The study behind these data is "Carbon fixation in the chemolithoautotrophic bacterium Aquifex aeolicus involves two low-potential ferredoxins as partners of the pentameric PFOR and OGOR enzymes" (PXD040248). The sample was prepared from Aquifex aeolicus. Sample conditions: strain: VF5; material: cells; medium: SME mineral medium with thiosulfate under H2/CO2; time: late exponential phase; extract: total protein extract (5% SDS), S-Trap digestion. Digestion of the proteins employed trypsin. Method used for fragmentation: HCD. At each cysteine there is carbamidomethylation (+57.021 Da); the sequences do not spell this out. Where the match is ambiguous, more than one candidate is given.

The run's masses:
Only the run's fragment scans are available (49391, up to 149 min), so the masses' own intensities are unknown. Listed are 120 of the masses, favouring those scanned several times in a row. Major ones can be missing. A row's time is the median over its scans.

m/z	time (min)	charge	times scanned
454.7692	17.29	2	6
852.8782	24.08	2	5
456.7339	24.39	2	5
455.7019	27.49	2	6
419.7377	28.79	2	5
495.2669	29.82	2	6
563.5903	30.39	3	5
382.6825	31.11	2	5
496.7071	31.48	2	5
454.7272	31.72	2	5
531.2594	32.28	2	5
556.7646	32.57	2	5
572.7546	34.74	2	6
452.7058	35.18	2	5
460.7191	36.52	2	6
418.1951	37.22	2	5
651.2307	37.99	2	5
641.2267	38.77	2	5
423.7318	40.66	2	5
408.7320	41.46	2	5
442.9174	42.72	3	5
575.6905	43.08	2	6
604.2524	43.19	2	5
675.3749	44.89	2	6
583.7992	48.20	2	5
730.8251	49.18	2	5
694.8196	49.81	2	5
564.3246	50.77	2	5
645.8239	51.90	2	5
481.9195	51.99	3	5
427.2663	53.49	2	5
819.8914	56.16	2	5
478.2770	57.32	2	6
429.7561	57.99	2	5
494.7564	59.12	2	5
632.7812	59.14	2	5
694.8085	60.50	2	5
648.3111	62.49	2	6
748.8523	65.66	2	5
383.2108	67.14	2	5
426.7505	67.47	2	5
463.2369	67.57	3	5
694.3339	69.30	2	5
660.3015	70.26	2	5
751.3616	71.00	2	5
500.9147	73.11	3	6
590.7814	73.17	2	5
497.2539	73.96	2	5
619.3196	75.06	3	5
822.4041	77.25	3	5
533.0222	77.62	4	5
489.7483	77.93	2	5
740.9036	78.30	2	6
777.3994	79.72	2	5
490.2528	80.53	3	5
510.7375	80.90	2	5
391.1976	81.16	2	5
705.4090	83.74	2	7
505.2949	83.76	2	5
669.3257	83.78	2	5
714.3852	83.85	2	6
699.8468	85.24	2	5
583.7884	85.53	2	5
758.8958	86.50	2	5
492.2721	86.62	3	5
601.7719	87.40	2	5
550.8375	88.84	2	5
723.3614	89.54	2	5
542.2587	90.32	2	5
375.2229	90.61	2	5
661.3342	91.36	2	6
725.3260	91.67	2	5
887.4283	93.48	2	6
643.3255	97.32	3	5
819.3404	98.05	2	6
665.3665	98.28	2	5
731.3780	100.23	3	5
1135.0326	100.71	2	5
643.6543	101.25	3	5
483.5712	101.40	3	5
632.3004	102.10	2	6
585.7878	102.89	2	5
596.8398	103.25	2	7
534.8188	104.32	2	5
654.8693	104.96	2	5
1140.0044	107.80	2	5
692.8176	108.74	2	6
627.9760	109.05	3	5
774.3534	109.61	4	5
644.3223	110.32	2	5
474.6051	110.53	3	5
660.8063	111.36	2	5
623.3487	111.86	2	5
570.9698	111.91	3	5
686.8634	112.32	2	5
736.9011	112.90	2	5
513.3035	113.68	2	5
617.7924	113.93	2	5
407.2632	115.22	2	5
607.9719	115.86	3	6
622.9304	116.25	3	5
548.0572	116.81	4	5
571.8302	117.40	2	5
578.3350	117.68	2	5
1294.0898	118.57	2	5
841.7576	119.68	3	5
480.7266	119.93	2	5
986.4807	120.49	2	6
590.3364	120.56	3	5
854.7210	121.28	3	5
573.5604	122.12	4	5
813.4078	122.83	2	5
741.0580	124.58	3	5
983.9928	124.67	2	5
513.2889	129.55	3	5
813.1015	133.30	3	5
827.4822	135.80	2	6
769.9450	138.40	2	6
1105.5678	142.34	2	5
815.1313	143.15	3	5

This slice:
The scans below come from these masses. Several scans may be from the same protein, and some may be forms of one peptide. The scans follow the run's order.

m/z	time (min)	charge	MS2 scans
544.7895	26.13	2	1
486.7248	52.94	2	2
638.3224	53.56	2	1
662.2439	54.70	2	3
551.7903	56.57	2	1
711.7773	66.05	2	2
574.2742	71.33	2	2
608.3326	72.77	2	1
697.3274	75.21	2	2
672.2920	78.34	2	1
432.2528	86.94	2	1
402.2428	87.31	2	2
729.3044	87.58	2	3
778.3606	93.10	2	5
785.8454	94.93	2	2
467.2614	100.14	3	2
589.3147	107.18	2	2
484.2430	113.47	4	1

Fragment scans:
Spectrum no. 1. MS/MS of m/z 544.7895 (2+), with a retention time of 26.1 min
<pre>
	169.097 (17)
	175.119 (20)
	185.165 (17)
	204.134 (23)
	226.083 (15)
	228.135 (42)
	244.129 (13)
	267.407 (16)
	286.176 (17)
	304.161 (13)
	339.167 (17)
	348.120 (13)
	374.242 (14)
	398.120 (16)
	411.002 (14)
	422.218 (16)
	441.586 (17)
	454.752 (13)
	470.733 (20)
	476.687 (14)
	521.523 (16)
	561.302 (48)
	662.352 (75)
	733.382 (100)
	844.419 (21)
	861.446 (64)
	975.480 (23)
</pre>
Identified fragments: y1 +R 175.12; y2 +E 304.16; y5 +GTV 561.30; y6 +T 662.35; y7 +A 733.38; y8 +Q 861.45; y9 +N 975.48; b2 +IN 228.14; y8-NH3 844.42; y8-H2O^2+ 422.22; b3-NH3 339.17
Suggested sequence: INQATGTVER (confident)
Source protein: CRISPR type III-associated protein domain-containing protein (aq_381, O66702)

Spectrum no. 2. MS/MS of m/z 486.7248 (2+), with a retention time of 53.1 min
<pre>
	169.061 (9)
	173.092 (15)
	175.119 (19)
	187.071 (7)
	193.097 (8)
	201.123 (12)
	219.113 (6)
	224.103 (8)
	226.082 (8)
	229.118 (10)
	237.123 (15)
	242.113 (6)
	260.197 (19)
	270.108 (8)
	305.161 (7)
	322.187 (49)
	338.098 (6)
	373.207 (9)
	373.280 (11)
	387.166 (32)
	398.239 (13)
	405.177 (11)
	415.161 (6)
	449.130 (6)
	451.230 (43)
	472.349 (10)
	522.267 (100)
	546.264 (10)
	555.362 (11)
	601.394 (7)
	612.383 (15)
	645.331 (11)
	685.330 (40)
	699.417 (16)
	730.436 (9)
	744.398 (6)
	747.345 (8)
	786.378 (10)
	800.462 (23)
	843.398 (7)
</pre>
Identified fragments: y1 +R 175.12; y2 +F 322.19; y3 +E 451.23; y4 +A 522.27; y5 +Y 685.33; y6 +T 786.38; y7 +G 843.40; b2 +EG 187.07; y2-NH3 305.16; b2-H2O 169.06; b3-H2O 270.11
Suggested sequence: EGTYAEFR (confident)
Source protein: Uncharacterized protein aq_1324 (aq_1324, O67344)

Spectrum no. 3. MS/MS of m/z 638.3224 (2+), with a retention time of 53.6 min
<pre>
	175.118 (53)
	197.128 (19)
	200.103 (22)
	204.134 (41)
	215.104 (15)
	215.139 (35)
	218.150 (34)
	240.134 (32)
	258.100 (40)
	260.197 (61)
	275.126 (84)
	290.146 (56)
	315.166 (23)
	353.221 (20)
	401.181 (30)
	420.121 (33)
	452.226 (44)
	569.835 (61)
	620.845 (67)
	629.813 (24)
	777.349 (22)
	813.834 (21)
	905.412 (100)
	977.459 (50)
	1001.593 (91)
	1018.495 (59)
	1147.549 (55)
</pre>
Identified fragments: y1 +R 175.12; y2 +D 290.15; y6 777.35; y8 +GA 905.41; y9 +I 1018.50; y10 +E 1147.55; b2-H2O 240.13; b3-H2O 353.22; precursor-NH3^2+ 629.81
Suggested sequence: KEIGAVCIDDR (confident)
Source protein: Uncharacterized protein aq_1324 (aq_1324, O67344)

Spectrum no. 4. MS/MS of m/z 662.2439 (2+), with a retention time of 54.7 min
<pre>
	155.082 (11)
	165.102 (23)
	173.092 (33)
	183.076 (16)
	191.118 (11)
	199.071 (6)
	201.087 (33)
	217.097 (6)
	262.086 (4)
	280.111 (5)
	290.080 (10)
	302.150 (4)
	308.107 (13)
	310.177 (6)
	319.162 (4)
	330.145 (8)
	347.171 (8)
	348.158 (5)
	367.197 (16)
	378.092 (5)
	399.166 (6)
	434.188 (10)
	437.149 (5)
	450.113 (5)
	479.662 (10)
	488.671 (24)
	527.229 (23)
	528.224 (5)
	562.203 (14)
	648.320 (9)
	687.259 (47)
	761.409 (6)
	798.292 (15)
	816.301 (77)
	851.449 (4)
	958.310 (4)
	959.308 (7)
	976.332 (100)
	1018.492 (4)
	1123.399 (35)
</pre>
Identified fragments: y2 +YK 310.18; y3 +G 367.20; y4 +C 527.23; y5 +C 687.26; y6 +E 816.30; y7 +C 976.33; y7^2+ 488.67; y8 +F 1123.40; y8^2+ 562.20; b2 +EA 201.09; b3 +F 348.16; y6-H2O 798.29; y7-NH3 959.31; y7-H2O^2+ 479.66; b2-H2O 183.08; b3-H2O 330.15; a2 173.09; internal CE-CO 262.09; internal FC-CO 280.11; internal CE 290.08; internal FC 308.11; internal CCG 378.09; internal FCE 437.15; internal CEC 450.11
Suggested sequence: EAFCECCGYK (confident)
Source protein: Uncharacterized protein aq_1324 (aq_1324, O67344)

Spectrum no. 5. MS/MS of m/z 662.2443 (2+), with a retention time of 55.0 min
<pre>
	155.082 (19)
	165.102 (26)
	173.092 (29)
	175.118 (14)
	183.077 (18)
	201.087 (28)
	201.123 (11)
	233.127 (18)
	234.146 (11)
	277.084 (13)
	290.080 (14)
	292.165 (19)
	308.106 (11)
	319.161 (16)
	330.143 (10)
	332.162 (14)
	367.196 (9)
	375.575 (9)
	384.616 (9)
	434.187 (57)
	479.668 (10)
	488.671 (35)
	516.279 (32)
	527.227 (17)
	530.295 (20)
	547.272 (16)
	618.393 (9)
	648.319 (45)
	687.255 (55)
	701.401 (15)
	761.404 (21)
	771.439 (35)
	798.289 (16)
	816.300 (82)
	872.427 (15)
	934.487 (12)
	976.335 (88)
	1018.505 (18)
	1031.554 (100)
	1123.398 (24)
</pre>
Same precursor as scan 4 and at about the same time. Recurring here: that scan's b2, y3, y4, y5, y6, y7, y7^2+ and y8.
Identified fragments: y3 +GYK 367.20; y4 +C 527.23; y5 +C 687.26; y6 +E 816.30; y7 +C 976.34; y7^2+ 488.67; y8 +F 1123.40; b2 +EA 201.09; y2-H2O 292.17; y6-H2O 798.29; y7-H2O^2+ 479.67; b2-H2O 183.08; b3-H2O 330.14; a2 173.09; internal CE 290.08; internal FC 308.11
Suggested sequence: EAFCECCGYK (confident)
Source protein: Uncharacterized protein aq_1324 (aq_1324, O67344)

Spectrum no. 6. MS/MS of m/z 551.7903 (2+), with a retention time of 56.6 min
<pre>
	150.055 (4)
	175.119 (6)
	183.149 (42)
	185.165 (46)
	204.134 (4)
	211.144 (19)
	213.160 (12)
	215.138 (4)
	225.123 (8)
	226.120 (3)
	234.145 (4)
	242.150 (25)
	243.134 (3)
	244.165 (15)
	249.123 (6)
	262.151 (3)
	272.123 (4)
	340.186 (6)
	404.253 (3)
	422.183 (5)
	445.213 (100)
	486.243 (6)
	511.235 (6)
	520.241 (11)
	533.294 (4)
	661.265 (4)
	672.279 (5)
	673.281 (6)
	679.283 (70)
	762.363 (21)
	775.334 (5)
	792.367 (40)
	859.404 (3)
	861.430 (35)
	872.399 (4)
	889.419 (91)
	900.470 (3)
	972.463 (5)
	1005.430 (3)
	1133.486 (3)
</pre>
Identified fragments: y2 +GK 204.13; y4 +SL 404.25; y5 +E 533.29; y8 +GGD 762.36; y9 +V 861.43; b2 +IQ 242.15; y10-NH3 972.46; y10-H2O^2+ 486.24; b2-NH3 225.12
Suggested sequence: IQVGGDESLGK (probable)
Source protein: CRISPR type III-associated protein domain-containing protein (aq_381, O66702)
Likely co-fragmented peptide: VIPLEQCSR (2+, m/z 551.29): y1 175.12; b2 213.16; y2 262.15; y3 422.18; y5 679.28; y6 792.37; y7 889.42

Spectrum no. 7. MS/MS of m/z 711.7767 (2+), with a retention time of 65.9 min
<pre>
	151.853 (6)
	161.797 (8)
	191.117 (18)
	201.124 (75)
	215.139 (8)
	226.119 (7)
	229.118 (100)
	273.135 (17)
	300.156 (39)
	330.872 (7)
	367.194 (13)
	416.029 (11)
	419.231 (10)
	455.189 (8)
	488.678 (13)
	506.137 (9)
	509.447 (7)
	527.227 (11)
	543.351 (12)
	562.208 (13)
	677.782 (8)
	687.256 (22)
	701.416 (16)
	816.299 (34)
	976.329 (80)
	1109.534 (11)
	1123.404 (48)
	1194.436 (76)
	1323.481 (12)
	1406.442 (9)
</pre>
Relative to scan 5, the neutral mass is about 99.06 Da heavier. Recurring here: that scan's y3, y4, y5, y6, y7, y7^2+ and y8. Moved by the same mass: scan 5's b2 to 300.16 (b3 here).
Identified fragments: y3 +GYK 367.19; y4 +C 527.23; y5 +C 687.26; y6 +E 816.30; y7 +C 976.33; y7^2+ 488.68; y8 +F 1123.40; y8^2+ 562.21; y9 +A 1194.44; y10 +E 1323.48; b2 +VE 229.12; b3 +A 300.16; a2 201.12
Suggested sequence: VEAFCECCGYK (confident)
Source protein: Uncharacterized protein aq_1324 (aq_1324, O67344)

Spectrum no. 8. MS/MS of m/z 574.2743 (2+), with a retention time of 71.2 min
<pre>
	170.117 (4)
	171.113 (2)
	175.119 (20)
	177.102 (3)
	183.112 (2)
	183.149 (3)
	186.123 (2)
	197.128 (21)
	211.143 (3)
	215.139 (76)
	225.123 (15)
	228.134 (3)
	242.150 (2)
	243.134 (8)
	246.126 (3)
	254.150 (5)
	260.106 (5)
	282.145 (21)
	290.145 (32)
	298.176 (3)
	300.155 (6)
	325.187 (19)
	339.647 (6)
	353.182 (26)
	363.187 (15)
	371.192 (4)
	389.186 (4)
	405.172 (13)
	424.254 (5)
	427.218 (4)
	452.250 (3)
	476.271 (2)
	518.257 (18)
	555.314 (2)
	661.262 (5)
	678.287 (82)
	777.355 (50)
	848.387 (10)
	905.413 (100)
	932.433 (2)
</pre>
Against scan 3, this peptide measures about 128.10 Da lighter. The peaks in common include scan 3's y1, y2, y6 and y8.
Identified fragments: y1 +R 175.12; y2 +D 290.15; y3 +D 405.17; y4 +I 518.26; y5 +C 678.29; y5^2+ 339.65; y6 +V 777.36; y7 +A 848.39; y8 +G 905.41; b2 +EI 243.13; b3 +G 300.16; b4 +A 371.19; y5-NH3 661.26; b2-H2O 225.12; b3-H2O 282.15; b4-H2O 353.18; b5-H2O 452.25; a2 215.14; internal IG 171.11; internal GAV 228.13; internal IGA 242.15; internal VC 260.11
Suggested sequence: EIGAVCIDDR (confident)
Source protein: Uncharacterized protein aq_1324 (aq_1324, O67344)

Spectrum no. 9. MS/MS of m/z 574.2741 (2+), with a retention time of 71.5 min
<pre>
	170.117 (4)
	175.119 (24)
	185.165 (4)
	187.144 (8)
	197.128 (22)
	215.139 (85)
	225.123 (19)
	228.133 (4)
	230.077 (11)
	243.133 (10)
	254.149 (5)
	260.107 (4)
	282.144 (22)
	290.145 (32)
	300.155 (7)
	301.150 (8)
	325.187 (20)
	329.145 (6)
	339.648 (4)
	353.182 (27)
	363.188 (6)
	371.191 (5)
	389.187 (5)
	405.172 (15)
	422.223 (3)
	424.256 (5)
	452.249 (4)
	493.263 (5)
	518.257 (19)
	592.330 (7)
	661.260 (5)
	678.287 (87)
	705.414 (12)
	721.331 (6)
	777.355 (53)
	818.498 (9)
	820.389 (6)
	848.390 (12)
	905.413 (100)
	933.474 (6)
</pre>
Same precursor as scan 8 and at about the same time. Shared peaks include that scan's y2, y3, y4, y5, y5^2+, y6, y7 and y8.
Identified fragments: y1 +R 175.12; y2 +D 290.15; y3 +D 405.17; y4 +I 518.26; y5 +C 678.29; y5^2+ 339.65; y6 +V 777.36; y7 +A 848.39; y8 +G 905.41; b2 +EI 243.13; b3 +G 300.16; b4 +A 371.19; y5-NH3 661.26; b2-H2O 225.12; b3-H2O 282.14; b4-H2O 353.18; b5-H2O 452.25; a2 215.14; internal GAV 228.13; internal VC 260.11
Suggested sequence: EIGAVCIDDR (confident)
Source protein: Uncharacterized protein aq_1324 (aq_1324, O67344)
Likely co-fragmented peptide: GGDVILVATSSK (2+, m/z 573.82): b3 230.08; b4 329.15; y4 422.22; y5 493.26; y6 592.33; y7 705.41; y8 818.50

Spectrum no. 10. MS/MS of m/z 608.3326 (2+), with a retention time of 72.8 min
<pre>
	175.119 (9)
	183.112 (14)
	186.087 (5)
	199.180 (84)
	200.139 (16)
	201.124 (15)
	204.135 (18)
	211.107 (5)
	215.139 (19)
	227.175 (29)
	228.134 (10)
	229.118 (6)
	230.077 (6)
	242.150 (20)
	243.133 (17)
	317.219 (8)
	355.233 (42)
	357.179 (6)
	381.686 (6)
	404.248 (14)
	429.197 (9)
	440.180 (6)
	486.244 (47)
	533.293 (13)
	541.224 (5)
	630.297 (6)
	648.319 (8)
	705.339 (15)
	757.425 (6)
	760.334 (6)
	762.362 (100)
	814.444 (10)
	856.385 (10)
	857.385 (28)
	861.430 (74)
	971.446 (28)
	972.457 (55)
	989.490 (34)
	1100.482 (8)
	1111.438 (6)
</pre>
Relative to scan 6, this peptide measures about 113.08 Da heavier. The peaks in common include scan 6's y2, y4, y5, y8 and y9. Shifted by that mass: scan 6's b2 to 355.23 (b3 here).
Identified fragments: y2 +GK 204.14; y3 +L 317.22; y4 +S 404.25; y5 +E 533.29; y6 +D 648.32; y7 +G 705.34; y8 +G 762.36; y8^2+ 381.69; y9 +V 861.43; y10 +Q 989.49; b2 +II 227.18; b3 +Q 355.23; y10-NH3 972.46; y10-H2O^2+ 486.24; a2 199.18; internal SL-H2O 183.11; internal QV-CO 200.14; internal SL 201.12; internal QV 228.13; internal GGD 230.08; internal IQ 242.15
Suggested sequence: IIQVGGDESLGK (confident)
Source protein: CRISPR type III-associated protein domain-containing protein (aq_381, O66702)

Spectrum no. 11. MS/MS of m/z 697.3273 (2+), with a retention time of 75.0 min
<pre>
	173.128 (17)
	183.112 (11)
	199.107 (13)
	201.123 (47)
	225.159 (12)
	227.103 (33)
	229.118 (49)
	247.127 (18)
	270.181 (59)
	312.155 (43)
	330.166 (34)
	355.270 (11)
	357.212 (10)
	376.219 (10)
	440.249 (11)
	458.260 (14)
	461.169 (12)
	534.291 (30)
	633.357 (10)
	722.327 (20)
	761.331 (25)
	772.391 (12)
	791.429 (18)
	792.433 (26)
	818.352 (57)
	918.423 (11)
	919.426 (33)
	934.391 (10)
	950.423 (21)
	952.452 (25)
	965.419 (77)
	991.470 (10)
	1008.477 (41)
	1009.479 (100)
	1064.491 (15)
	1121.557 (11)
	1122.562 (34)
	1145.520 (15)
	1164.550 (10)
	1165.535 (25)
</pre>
Identified fragments: y7 761.33; y8 +G 818.35; y9 +F 965.42; y10 +V 1064.49; y11 +T 1165.54; b2 +VE 229.12; b3 +T 330.17; b3-H2O 312.16; a2 201.12
Suggested sequence: VETVFGPEDDASK (probable)
Source protein: CRISPR type III-associated protein domain-containing protein (aq_381, O66702)
Likely co-fragmented peptide: VGIIGCGTVGTGTAK (2+, m/z 695.87): b3 270.18; y4 376.22; y6 534.29; y7 633.36; y9 791.43; y11 1008.48; y12 1121.56

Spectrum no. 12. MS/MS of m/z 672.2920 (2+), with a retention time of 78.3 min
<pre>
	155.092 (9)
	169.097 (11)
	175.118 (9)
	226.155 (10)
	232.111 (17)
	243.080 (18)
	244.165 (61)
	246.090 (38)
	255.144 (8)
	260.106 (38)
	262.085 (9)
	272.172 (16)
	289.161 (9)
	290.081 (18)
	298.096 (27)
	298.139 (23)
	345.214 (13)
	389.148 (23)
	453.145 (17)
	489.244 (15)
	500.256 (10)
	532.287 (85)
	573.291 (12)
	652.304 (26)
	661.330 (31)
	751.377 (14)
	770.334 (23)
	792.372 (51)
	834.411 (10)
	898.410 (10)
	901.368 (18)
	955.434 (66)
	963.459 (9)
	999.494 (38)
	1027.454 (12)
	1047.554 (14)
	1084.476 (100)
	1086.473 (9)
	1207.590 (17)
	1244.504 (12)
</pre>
Identified fragments: y1 +R 175.12; y2 +P 272.17; y4 +PY 532.29; y5 +E 661.33; y6 +M 792.37; y7 +Y 955.43; y8 +E 1084.48; y9 +C 1244.50; b2 +VC 260.11; b3 +E 389.15; y2-NH3 255.14; a2 232.11; internal CE-CO 262.09; internal CE 290.08; internal CEY 453.15
Suggested sequence: VCEYMEPYPR (confident)
Source protein: Uncharacterized protein aq_1324 (aq_1324, O67344)
Likely co-fragmented peptide: HCIEMVMVTPK (2+, m/z 672.83): y2 244.17; b2 298.10; y3 345.21; b6 770.33; b7 901.37; y9 1047.55; y10 1207.59

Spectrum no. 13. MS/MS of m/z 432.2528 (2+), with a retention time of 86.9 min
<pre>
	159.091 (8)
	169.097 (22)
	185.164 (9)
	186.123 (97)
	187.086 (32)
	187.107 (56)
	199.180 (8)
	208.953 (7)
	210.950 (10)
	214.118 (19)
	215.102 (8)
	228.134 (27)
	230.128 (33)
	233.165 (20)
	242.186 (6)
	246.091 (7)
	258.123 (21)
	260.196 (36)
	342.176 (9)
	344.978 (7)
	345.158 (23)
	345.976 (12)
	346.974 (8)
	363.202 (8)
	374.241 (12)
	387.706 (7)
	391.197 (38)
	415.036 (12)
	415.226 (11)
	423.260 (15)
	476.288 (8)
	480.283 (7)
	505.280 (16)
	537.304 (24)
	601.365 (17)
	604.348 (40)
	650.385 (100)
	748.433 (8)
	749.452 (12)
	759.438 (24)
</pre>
Identified fragments: y2 +LK 260.20; y3 +Y 423.26; y4 +N 537.30; y5 +L 650.39; y6 +V 749.45; b2 +NV 214.12; y2-H2O 242.19; a2 186.12; internal LNY 391.20
Suggested sequence: NVLNYLK (confident)
Source protein: Uncharacterized protein aq_1324 (aq_1324, O67344)

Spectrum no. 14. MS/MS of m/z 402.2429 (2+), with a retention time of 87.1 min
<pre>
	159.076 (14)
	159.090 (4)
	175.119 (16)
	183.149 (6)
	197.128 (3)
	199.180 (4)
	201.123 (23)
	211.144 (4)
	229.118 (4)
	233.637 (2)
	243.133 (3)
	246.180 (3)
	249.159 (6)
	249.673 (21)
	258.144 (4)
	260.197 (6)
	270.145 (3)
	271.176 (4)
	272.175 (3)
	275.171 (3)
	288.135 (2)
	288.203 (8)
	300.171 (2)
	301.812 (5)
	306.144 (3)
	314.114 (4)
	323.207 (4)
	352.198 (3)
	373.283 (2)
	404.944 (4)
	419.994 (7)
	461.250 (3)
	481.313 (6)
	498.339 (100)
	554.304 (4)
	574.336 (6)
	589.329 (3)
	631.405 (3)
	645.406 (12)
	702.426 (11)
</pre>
Identified fragments: y1 +R 175.12; y2 +L 288.20; y4 +PI 498.34; y4^2+ 249.67; y5 +F 645.41; y5^2+ 323.21; y6 +G 702.43; b2 +TG 159.08; b3 +F 306.14; y2-NH3 271.18; y4-NH3 481.31; b3-H2O 288.14; internal PI-CO 183.15; internal PI 211.14
Suggested sequence: TGFPILR (confident)
Source protein: CRISPR type III-associated protein domain-containing protein (aq_381, O66702)

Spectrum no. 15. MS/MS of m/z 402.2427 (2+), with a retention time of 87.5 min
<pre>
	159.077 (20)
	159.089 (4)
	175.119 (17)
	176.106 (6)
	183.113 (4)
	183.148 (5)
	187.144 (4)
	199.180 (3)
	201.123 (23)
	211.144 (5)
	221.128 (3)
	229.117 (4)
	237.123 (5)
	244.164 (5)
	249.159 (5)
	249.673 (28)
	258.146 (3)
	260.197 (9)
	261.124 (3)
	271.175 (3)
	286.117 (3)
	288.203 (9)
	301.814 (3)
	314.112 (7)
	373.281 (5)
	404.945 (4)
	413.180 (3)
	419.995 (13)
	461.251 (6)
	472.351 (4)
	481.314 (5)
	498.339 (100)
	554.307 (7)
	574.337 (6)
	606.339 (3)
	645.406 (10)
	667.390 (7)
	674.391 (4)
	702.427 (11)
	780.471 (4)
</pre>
The same precursor as scan 14 and at about the same time. Recurring here: scan 14's b2, y1, y2, y4, y4^2+, y5 and y6.
Identified fragments: y1 +R 175.12; y2 +L 288.20; y4 +PI 498.34; y4^2+ 249.67; y5 +F 645.41; y6 +G 702.43; b2 +TG 159.08; y2-NH3 271.18; y4-NH3 481.31; internal PI-CO 183.15; internal PI 211.14
Suggested sequence: TGFPILR (confident)
Source protein: CRISPR type III-associated protein domain-containing protein (aq_381, O66702)

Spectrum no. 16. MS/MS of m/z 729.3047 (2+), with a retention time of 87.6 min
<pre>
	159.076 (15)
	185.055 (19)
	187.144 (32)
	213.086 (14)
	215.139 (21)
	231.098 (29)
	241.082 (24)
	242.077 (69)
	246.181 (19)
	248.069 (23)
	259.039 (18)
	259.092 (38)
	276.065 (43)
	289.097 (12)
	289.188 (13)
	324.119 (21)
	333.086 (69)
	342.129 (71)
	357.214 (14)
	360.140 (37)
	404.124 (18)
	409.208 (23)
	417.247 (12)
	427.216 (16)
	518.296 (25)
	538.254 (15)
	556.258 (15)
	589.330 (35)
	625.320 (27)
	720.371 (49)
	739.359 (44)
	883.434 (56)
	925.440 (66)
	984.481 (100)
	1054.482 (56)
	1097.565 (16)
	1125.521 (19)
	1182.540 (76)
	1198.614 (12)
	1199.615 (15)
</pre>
Identified fragments: y2 +VK 246.18; y5 +SYE 625.32; y6 +N 739.36; y7 +W 925.44; y8 +E 1054.48; y9 +A 1125.52; y10 +G 1182.54; b2 +DC 276.07; b3 +G 333.09; b4 +A 404.12; y3-H2O 357.21; a2 248.07; internal CGA 289.10
Suggested sequence: DCGAEWNSYEVK (confident)
Source protein: Uncharacterized protein aq_1324 (aq_1324, O67344)

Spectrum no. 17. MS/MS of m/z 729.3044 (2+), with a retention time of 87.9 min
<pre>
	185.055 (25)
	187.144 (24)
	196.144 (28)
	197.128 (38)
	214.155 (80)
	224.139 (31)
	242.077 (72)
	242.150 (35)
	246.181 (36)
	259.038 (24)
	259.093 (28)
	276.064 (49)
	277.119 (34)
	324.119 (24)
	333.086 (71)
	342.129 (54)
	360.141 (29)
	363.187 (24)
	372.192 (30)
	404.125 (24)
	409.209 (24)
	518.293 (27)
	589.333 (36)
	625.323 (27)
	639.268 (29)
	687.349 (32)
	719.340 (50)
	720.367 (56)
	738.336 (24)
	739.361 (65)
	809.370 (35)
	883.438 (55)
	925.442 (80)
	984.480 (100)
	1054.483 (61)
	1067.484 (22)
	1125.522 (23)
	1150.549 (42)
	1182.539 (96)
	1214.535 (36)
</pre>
Same precursor as scan 16 and at about the same time. Shared peaks include scan 16's b4, y2, y5, y6, y7, y8, y9 and y10.
Identified fragments: y2 +VK 246.18; y5 +SYE 625.32; y6 +N 739.36; y7 +W 925.44; y8 +E 1054.48; y9 +A 1125.52; y10 +G 1182.54; b2 +DC 276.06; b3 +G 333.09; b4 +A 404.13
Suggested sequence: DCGAEWNSYEVK (confident)
Source protein: Uncharacterized protein aq_1324 (aq_1324, O67344)

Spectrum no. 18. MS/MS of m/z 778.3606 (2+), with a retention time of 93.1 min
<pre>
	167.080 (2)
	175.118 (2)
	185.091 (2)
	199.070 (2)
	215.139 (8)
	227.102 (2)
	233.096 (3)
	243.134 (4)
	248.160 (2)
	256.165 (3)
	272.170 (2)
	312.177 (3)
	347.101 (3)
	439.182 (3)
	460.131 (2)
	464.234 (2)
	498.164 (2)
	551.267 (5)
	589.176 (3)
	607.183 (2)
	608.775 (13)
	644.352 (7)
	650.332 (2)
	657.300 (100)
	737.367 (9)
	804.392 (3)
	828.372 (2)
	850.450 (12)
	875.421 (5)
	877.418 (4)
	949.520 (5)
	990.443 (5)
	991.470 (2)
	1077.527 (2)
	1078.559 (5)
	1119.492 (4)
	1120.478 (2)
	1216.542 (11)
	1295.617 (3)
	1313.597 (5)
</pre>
Identified fragments: y1 +R 175.12; y2 +P 272.17; y5 +PQF 644.35; y6 +C 804.39; y7 +A 875.42; y8 +D 990.44; y9 +E 1119.49; y10 +P 1216.54; y10^2+ 608.78; y11 +P 1313.60; y11^2+ 657.30; b2 +EI 243.13; a2 215.14; internal PE 227.10; internal DAC 347.10; internal PPED 439.18
Suggested sequence: EIPPEDACPQFPR (confident)
Source protein: Uncharacterized protein aq_1324 (aq_1324, O67344)

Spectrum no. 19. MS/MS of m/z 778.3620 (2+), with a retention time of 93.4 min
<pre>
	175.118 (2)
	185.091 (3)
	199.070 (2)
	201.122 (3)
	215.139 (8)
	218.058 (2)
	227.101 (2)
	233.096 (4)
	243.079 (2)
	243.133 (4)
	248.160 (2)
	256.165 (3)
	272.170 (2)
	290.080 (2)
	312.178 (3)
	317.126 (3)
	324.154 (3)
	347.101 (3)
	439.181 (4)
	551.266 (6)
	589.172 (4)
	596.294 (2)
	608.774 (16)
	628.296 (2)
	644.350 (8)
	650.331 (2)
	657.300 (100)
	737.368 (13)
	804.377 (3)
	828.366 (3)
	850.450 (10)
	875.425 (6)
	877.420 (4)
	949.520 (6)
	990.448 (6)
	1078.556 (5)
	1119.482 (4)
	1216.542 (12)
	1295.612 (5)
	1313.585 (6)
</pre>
Same precursor as scan 18 and at about the same time. The peaks in common include scan 18's y6, y7, y8, y9, y10, y10^2+, y11 and y11^2+.
Identified fragments: y1 +R 175.12; y2 +P 272.17; y5 +PQF 644.35; y6 +C 804.38; y7 +A 875.43; y8 +D 990.45; y9 +E 1119.48; y10 +P 1216.54; y10^2+ 608.77; y11 +P 1313.59; y11^2+ 657.30; b2 +EI 243.13; a2 215.14; internal PE 227.10; internal PPE 324.15; internal DAC 347.10; internal PPED 439.18
Suggested sequence: EIPPEDACPQFPR (confident)
Source protein: Uncharacterized protein aq_1324 (aq_1324, O67344)

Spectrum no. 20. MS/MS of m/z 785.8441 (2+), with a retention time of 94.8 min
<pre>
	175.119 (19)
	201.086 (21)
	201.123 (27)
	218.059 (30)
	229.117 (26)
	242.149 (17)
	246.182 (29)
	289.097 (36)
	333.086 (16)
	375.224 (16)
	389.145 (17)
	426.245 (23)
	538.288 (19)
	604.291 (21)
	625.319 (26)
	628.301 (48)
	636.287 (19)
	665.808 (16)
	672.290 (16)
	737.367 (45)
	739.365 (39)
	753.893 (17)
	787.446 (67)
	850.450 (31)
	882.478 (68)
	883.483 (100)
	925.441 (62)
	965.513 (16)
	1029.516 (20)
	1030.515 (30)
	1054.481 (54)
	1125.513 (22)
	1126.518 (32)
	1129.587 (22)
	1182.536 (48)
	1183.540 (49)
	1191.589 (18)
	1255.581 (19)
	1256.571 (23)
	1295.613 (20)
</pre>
Against scan 16, this peptide measures about 113.08 Da heavier. Recurring here: that scan's y2, y5, y6, y7, y8, y9 and y10. Moved by the same mass: that scan's b2 to 389.15 (b3 here).
Identified fragments: y2 +VK 246.18; y3 +E 375.22; y4 +Y 538.29; y5 +S 625.32; y6 +N 739.37; y7 +W 925.44; y8 +E 1054.48; y9 +A 1125.51; y10 +G 1182.54; b2 +LD 229.12; b3 +C 389.15; a2 201.12; internal CGA 289.10; internal DCG 333.09; y10 M+1 1183.54
Suggested sequence: LDCGAEWNSYEVK (confident)
Source protein: Uncharacterized protein aq_1324 (aq_1324, O67344)

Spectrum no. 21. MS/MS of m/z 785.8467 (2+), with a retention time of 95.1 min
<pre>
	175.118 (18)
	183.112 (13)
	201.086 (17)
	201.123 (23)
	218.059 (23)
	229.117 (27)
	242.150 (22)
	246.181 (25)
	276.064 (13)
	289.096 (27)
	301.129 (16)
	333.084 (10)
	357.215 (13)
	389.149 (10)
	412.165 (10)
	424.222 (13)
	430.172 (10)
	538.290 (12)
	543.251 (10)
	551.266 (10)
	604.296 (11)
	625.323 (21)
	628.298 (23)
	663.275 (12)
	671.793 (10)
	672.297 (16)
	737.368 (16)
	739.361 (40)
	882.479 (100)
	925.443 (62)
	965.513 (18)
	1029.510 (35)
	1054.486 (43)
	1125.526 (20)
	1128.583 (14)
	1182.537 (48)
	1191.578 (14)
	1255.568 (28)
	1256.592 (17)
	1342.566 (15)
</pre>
The same precursor as scan 20 and at about the same time. The peaks in common include scan 20's y2, y4, y5, y6, y7, y8, y9 and y10.
Identified fragments: y2 +VK 246.18; y4 +YE 538.29; y5 +S 625.32; y6 +N 739.36; y7 +W 925.44; y8 +E 1054.49; y9 +A 1125.53; y10 +G 1182.54; y11 +C 1342.57; y11^2+ 671.79; b2 +LD 229.12; b3 +C 389.15; y3-H2O 357.22; y11-NH3^2+ 663.28; a2 201.12; internal AE 201.09; internal CG 218.06; internal DC 276.06; internal CGA 289.10; internal WN 301.13; internal DCG 333.08; internal EWN-H2O 412.17; internal EWN 430.17; y11^2+ M+1 672.30
Suggested sequence: LDCGAEWNSYEVK (confident)
Source protein: Uncharacterized protein aq_1324 (aq_1324, O67344)

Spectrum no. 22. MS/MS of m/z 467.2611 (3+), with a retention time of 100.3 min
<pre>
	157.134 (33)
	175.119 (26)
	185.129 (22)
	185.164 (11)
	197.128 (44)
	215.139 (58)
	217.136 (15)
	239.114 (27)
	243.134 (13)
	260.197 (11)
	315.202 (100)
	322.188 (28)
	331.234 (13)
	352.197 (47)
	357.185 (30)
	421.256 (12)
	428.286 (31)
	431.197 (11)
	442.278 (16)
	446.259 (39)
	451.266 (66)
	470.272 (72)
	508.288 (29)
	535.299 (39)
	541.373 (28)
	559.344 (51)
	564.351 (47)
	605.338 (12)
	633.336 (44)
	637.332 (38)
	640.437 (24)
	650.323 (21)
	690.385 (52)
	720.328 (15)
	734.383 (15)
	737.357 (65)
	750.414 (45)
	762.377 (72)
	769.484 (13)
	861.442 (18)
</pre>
Identified fragments: y1 +R 175.12; y2 +F 322.19; y3 +V 421.26; y4 +N 535.30; y5 +D 650.32; y6 +S 737.36; b2 +TH 239.11; b3 +L 352.20; b4 +V 451.27; b5 +I 564.35; y6-NH3 720.33
Suggested sequence: THLVIVSDNVFR (confident)
Source protein: CRISPR type III-associated protein domain-containing protein (aq_381, O66702)

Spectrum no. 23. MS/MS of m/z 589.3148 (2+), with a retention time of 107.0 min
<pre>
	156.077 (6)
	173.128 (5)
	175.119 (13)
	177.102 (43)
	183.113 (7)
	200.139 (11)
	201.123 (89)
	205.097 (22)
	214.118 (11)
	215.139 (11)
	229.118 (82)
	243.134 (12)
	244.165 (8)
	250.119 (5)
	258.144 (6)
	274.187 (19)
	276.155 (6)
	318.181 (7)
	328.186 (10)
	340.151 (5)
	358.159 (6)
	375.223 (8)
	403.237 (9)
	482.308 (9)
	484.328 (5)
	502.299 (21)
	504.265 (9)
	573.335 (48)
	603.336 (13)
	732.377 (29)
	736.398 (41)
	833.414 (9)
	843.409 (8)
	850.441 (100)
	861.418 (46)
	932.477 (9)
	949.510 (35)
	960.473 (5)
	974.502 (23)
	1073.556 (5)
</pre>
Identified fragments: y1 +R 175.12; y2 +V 274.19; y4 +VE 502.30; y5 +A 573.34; y6 +Y 736.40; y7 +N 850.44; y8 +V 949.51; b2 +DL 229.12; b3 +V 328.19; y7-NH3 833.41; y8-NH3 932.48; a2 201.12; internal VN 214.12
Suggested sequence: DLVNYAVEVR (confident)
Source protein: CRISPR type III-associated protein domain-containing protein (aq_381, O66702)
Likely co-fragmented peptide: GFLEEVEVEK (2+, m/z 589.80): b2 205.10; y2 276.16; b3 318.18; y3 375.22; y4 504.27; y5 603.34; y6 732.38; y7 861.42; y8 974.50

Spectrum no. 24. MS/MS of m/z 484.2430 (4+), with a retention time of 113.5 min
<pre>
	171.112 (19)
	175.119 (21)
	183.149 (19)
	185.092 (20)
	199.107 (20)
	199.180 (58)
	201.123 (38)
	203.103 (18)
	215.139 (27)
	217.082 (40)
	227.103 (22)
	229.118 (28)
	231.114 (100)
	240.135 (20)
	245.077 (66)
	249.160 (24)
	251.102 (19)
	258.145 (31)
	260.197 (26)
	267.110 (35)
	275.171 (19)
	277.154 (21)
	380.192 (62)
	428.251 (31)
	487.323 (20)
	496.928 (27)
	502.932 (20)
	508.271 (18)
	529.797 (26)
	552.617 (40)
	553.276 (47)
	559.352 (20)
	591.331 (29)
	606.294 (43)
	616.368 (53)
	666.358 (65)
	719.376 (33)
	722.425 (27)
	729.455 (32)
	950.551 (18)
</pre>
Identified fragments: no assignments
Suggested sequence: not identified

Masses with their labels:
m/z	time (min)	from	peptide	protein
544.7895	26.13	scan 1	INQATGTVER	CRISPR type III-associated protein domain-containing protein (O66702)
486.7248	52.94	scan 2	EGTYAEFR	aq_1324
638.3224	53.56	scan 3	KEIGAVCIDDR	aq_1324
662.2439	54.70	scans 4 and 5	EAFCECCGYK	aq_1324
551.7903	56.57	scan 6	IQVGGDESLGK	CRISPR type III-associated protein domain-containing protein (O66702)
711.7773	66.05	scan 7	VEAFCECCGYK	aq_1324
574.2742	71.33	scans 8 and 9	EIGAVCIDDR	aq_1324
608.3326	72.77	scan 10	IIQVGGDESLGK	CRISPR type III-associated protein domain-containing protein (O66702)
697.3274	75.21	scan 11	VETVFGPEDDASK	CRISPR type III-associated protein domain-containing protein (O66702)
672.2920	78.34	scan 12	VCEYMEPYPR	aq_1324
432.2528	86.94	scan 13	NVLNYLK	aq_1324
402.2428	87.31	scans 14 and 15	TGFPILR	CRISPR type III-associated protein domain-containing protein (O66702)
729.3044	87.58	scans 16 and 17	DCGAEWNSYEVK	aq_1324
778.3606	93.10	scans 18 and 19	EIPPEDACPQFPR	aq_1324
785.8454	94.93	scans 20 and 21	LDCGAEWNSYEVK	aq_1324
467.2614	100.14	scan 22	THLVIVSDNVFR	CRISPR type III-associated protein domain-containing protein (O66702)
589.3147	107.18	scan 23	DLVNYAVEVR	CRISPR type III-associated protein domain-containing protein (O66702)
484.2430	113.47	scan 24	unlabelled	-

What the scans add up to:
- Scans 1, 6, 10, 11, 14, 15, 22 and 23: 7 peptides of CRISPR type III-associated protein domain-containing protein (aq_381, O66702). These scans cover residues 37-43, 65-77, 196-217, 222-231 and 280-291 of its 299 residues.
- Scans 2, 3, 4, 5, 7, 8, 9, 12, 13, 16, 17, 18, 19, 20 and 21: 10 peptides of Uncharacterized protein aq_1324 (aq_1324, O67344). These scans cover residues 23-43, 66-76, 88-95, 97-109, 117-123 and 175-187 of its 192 residues.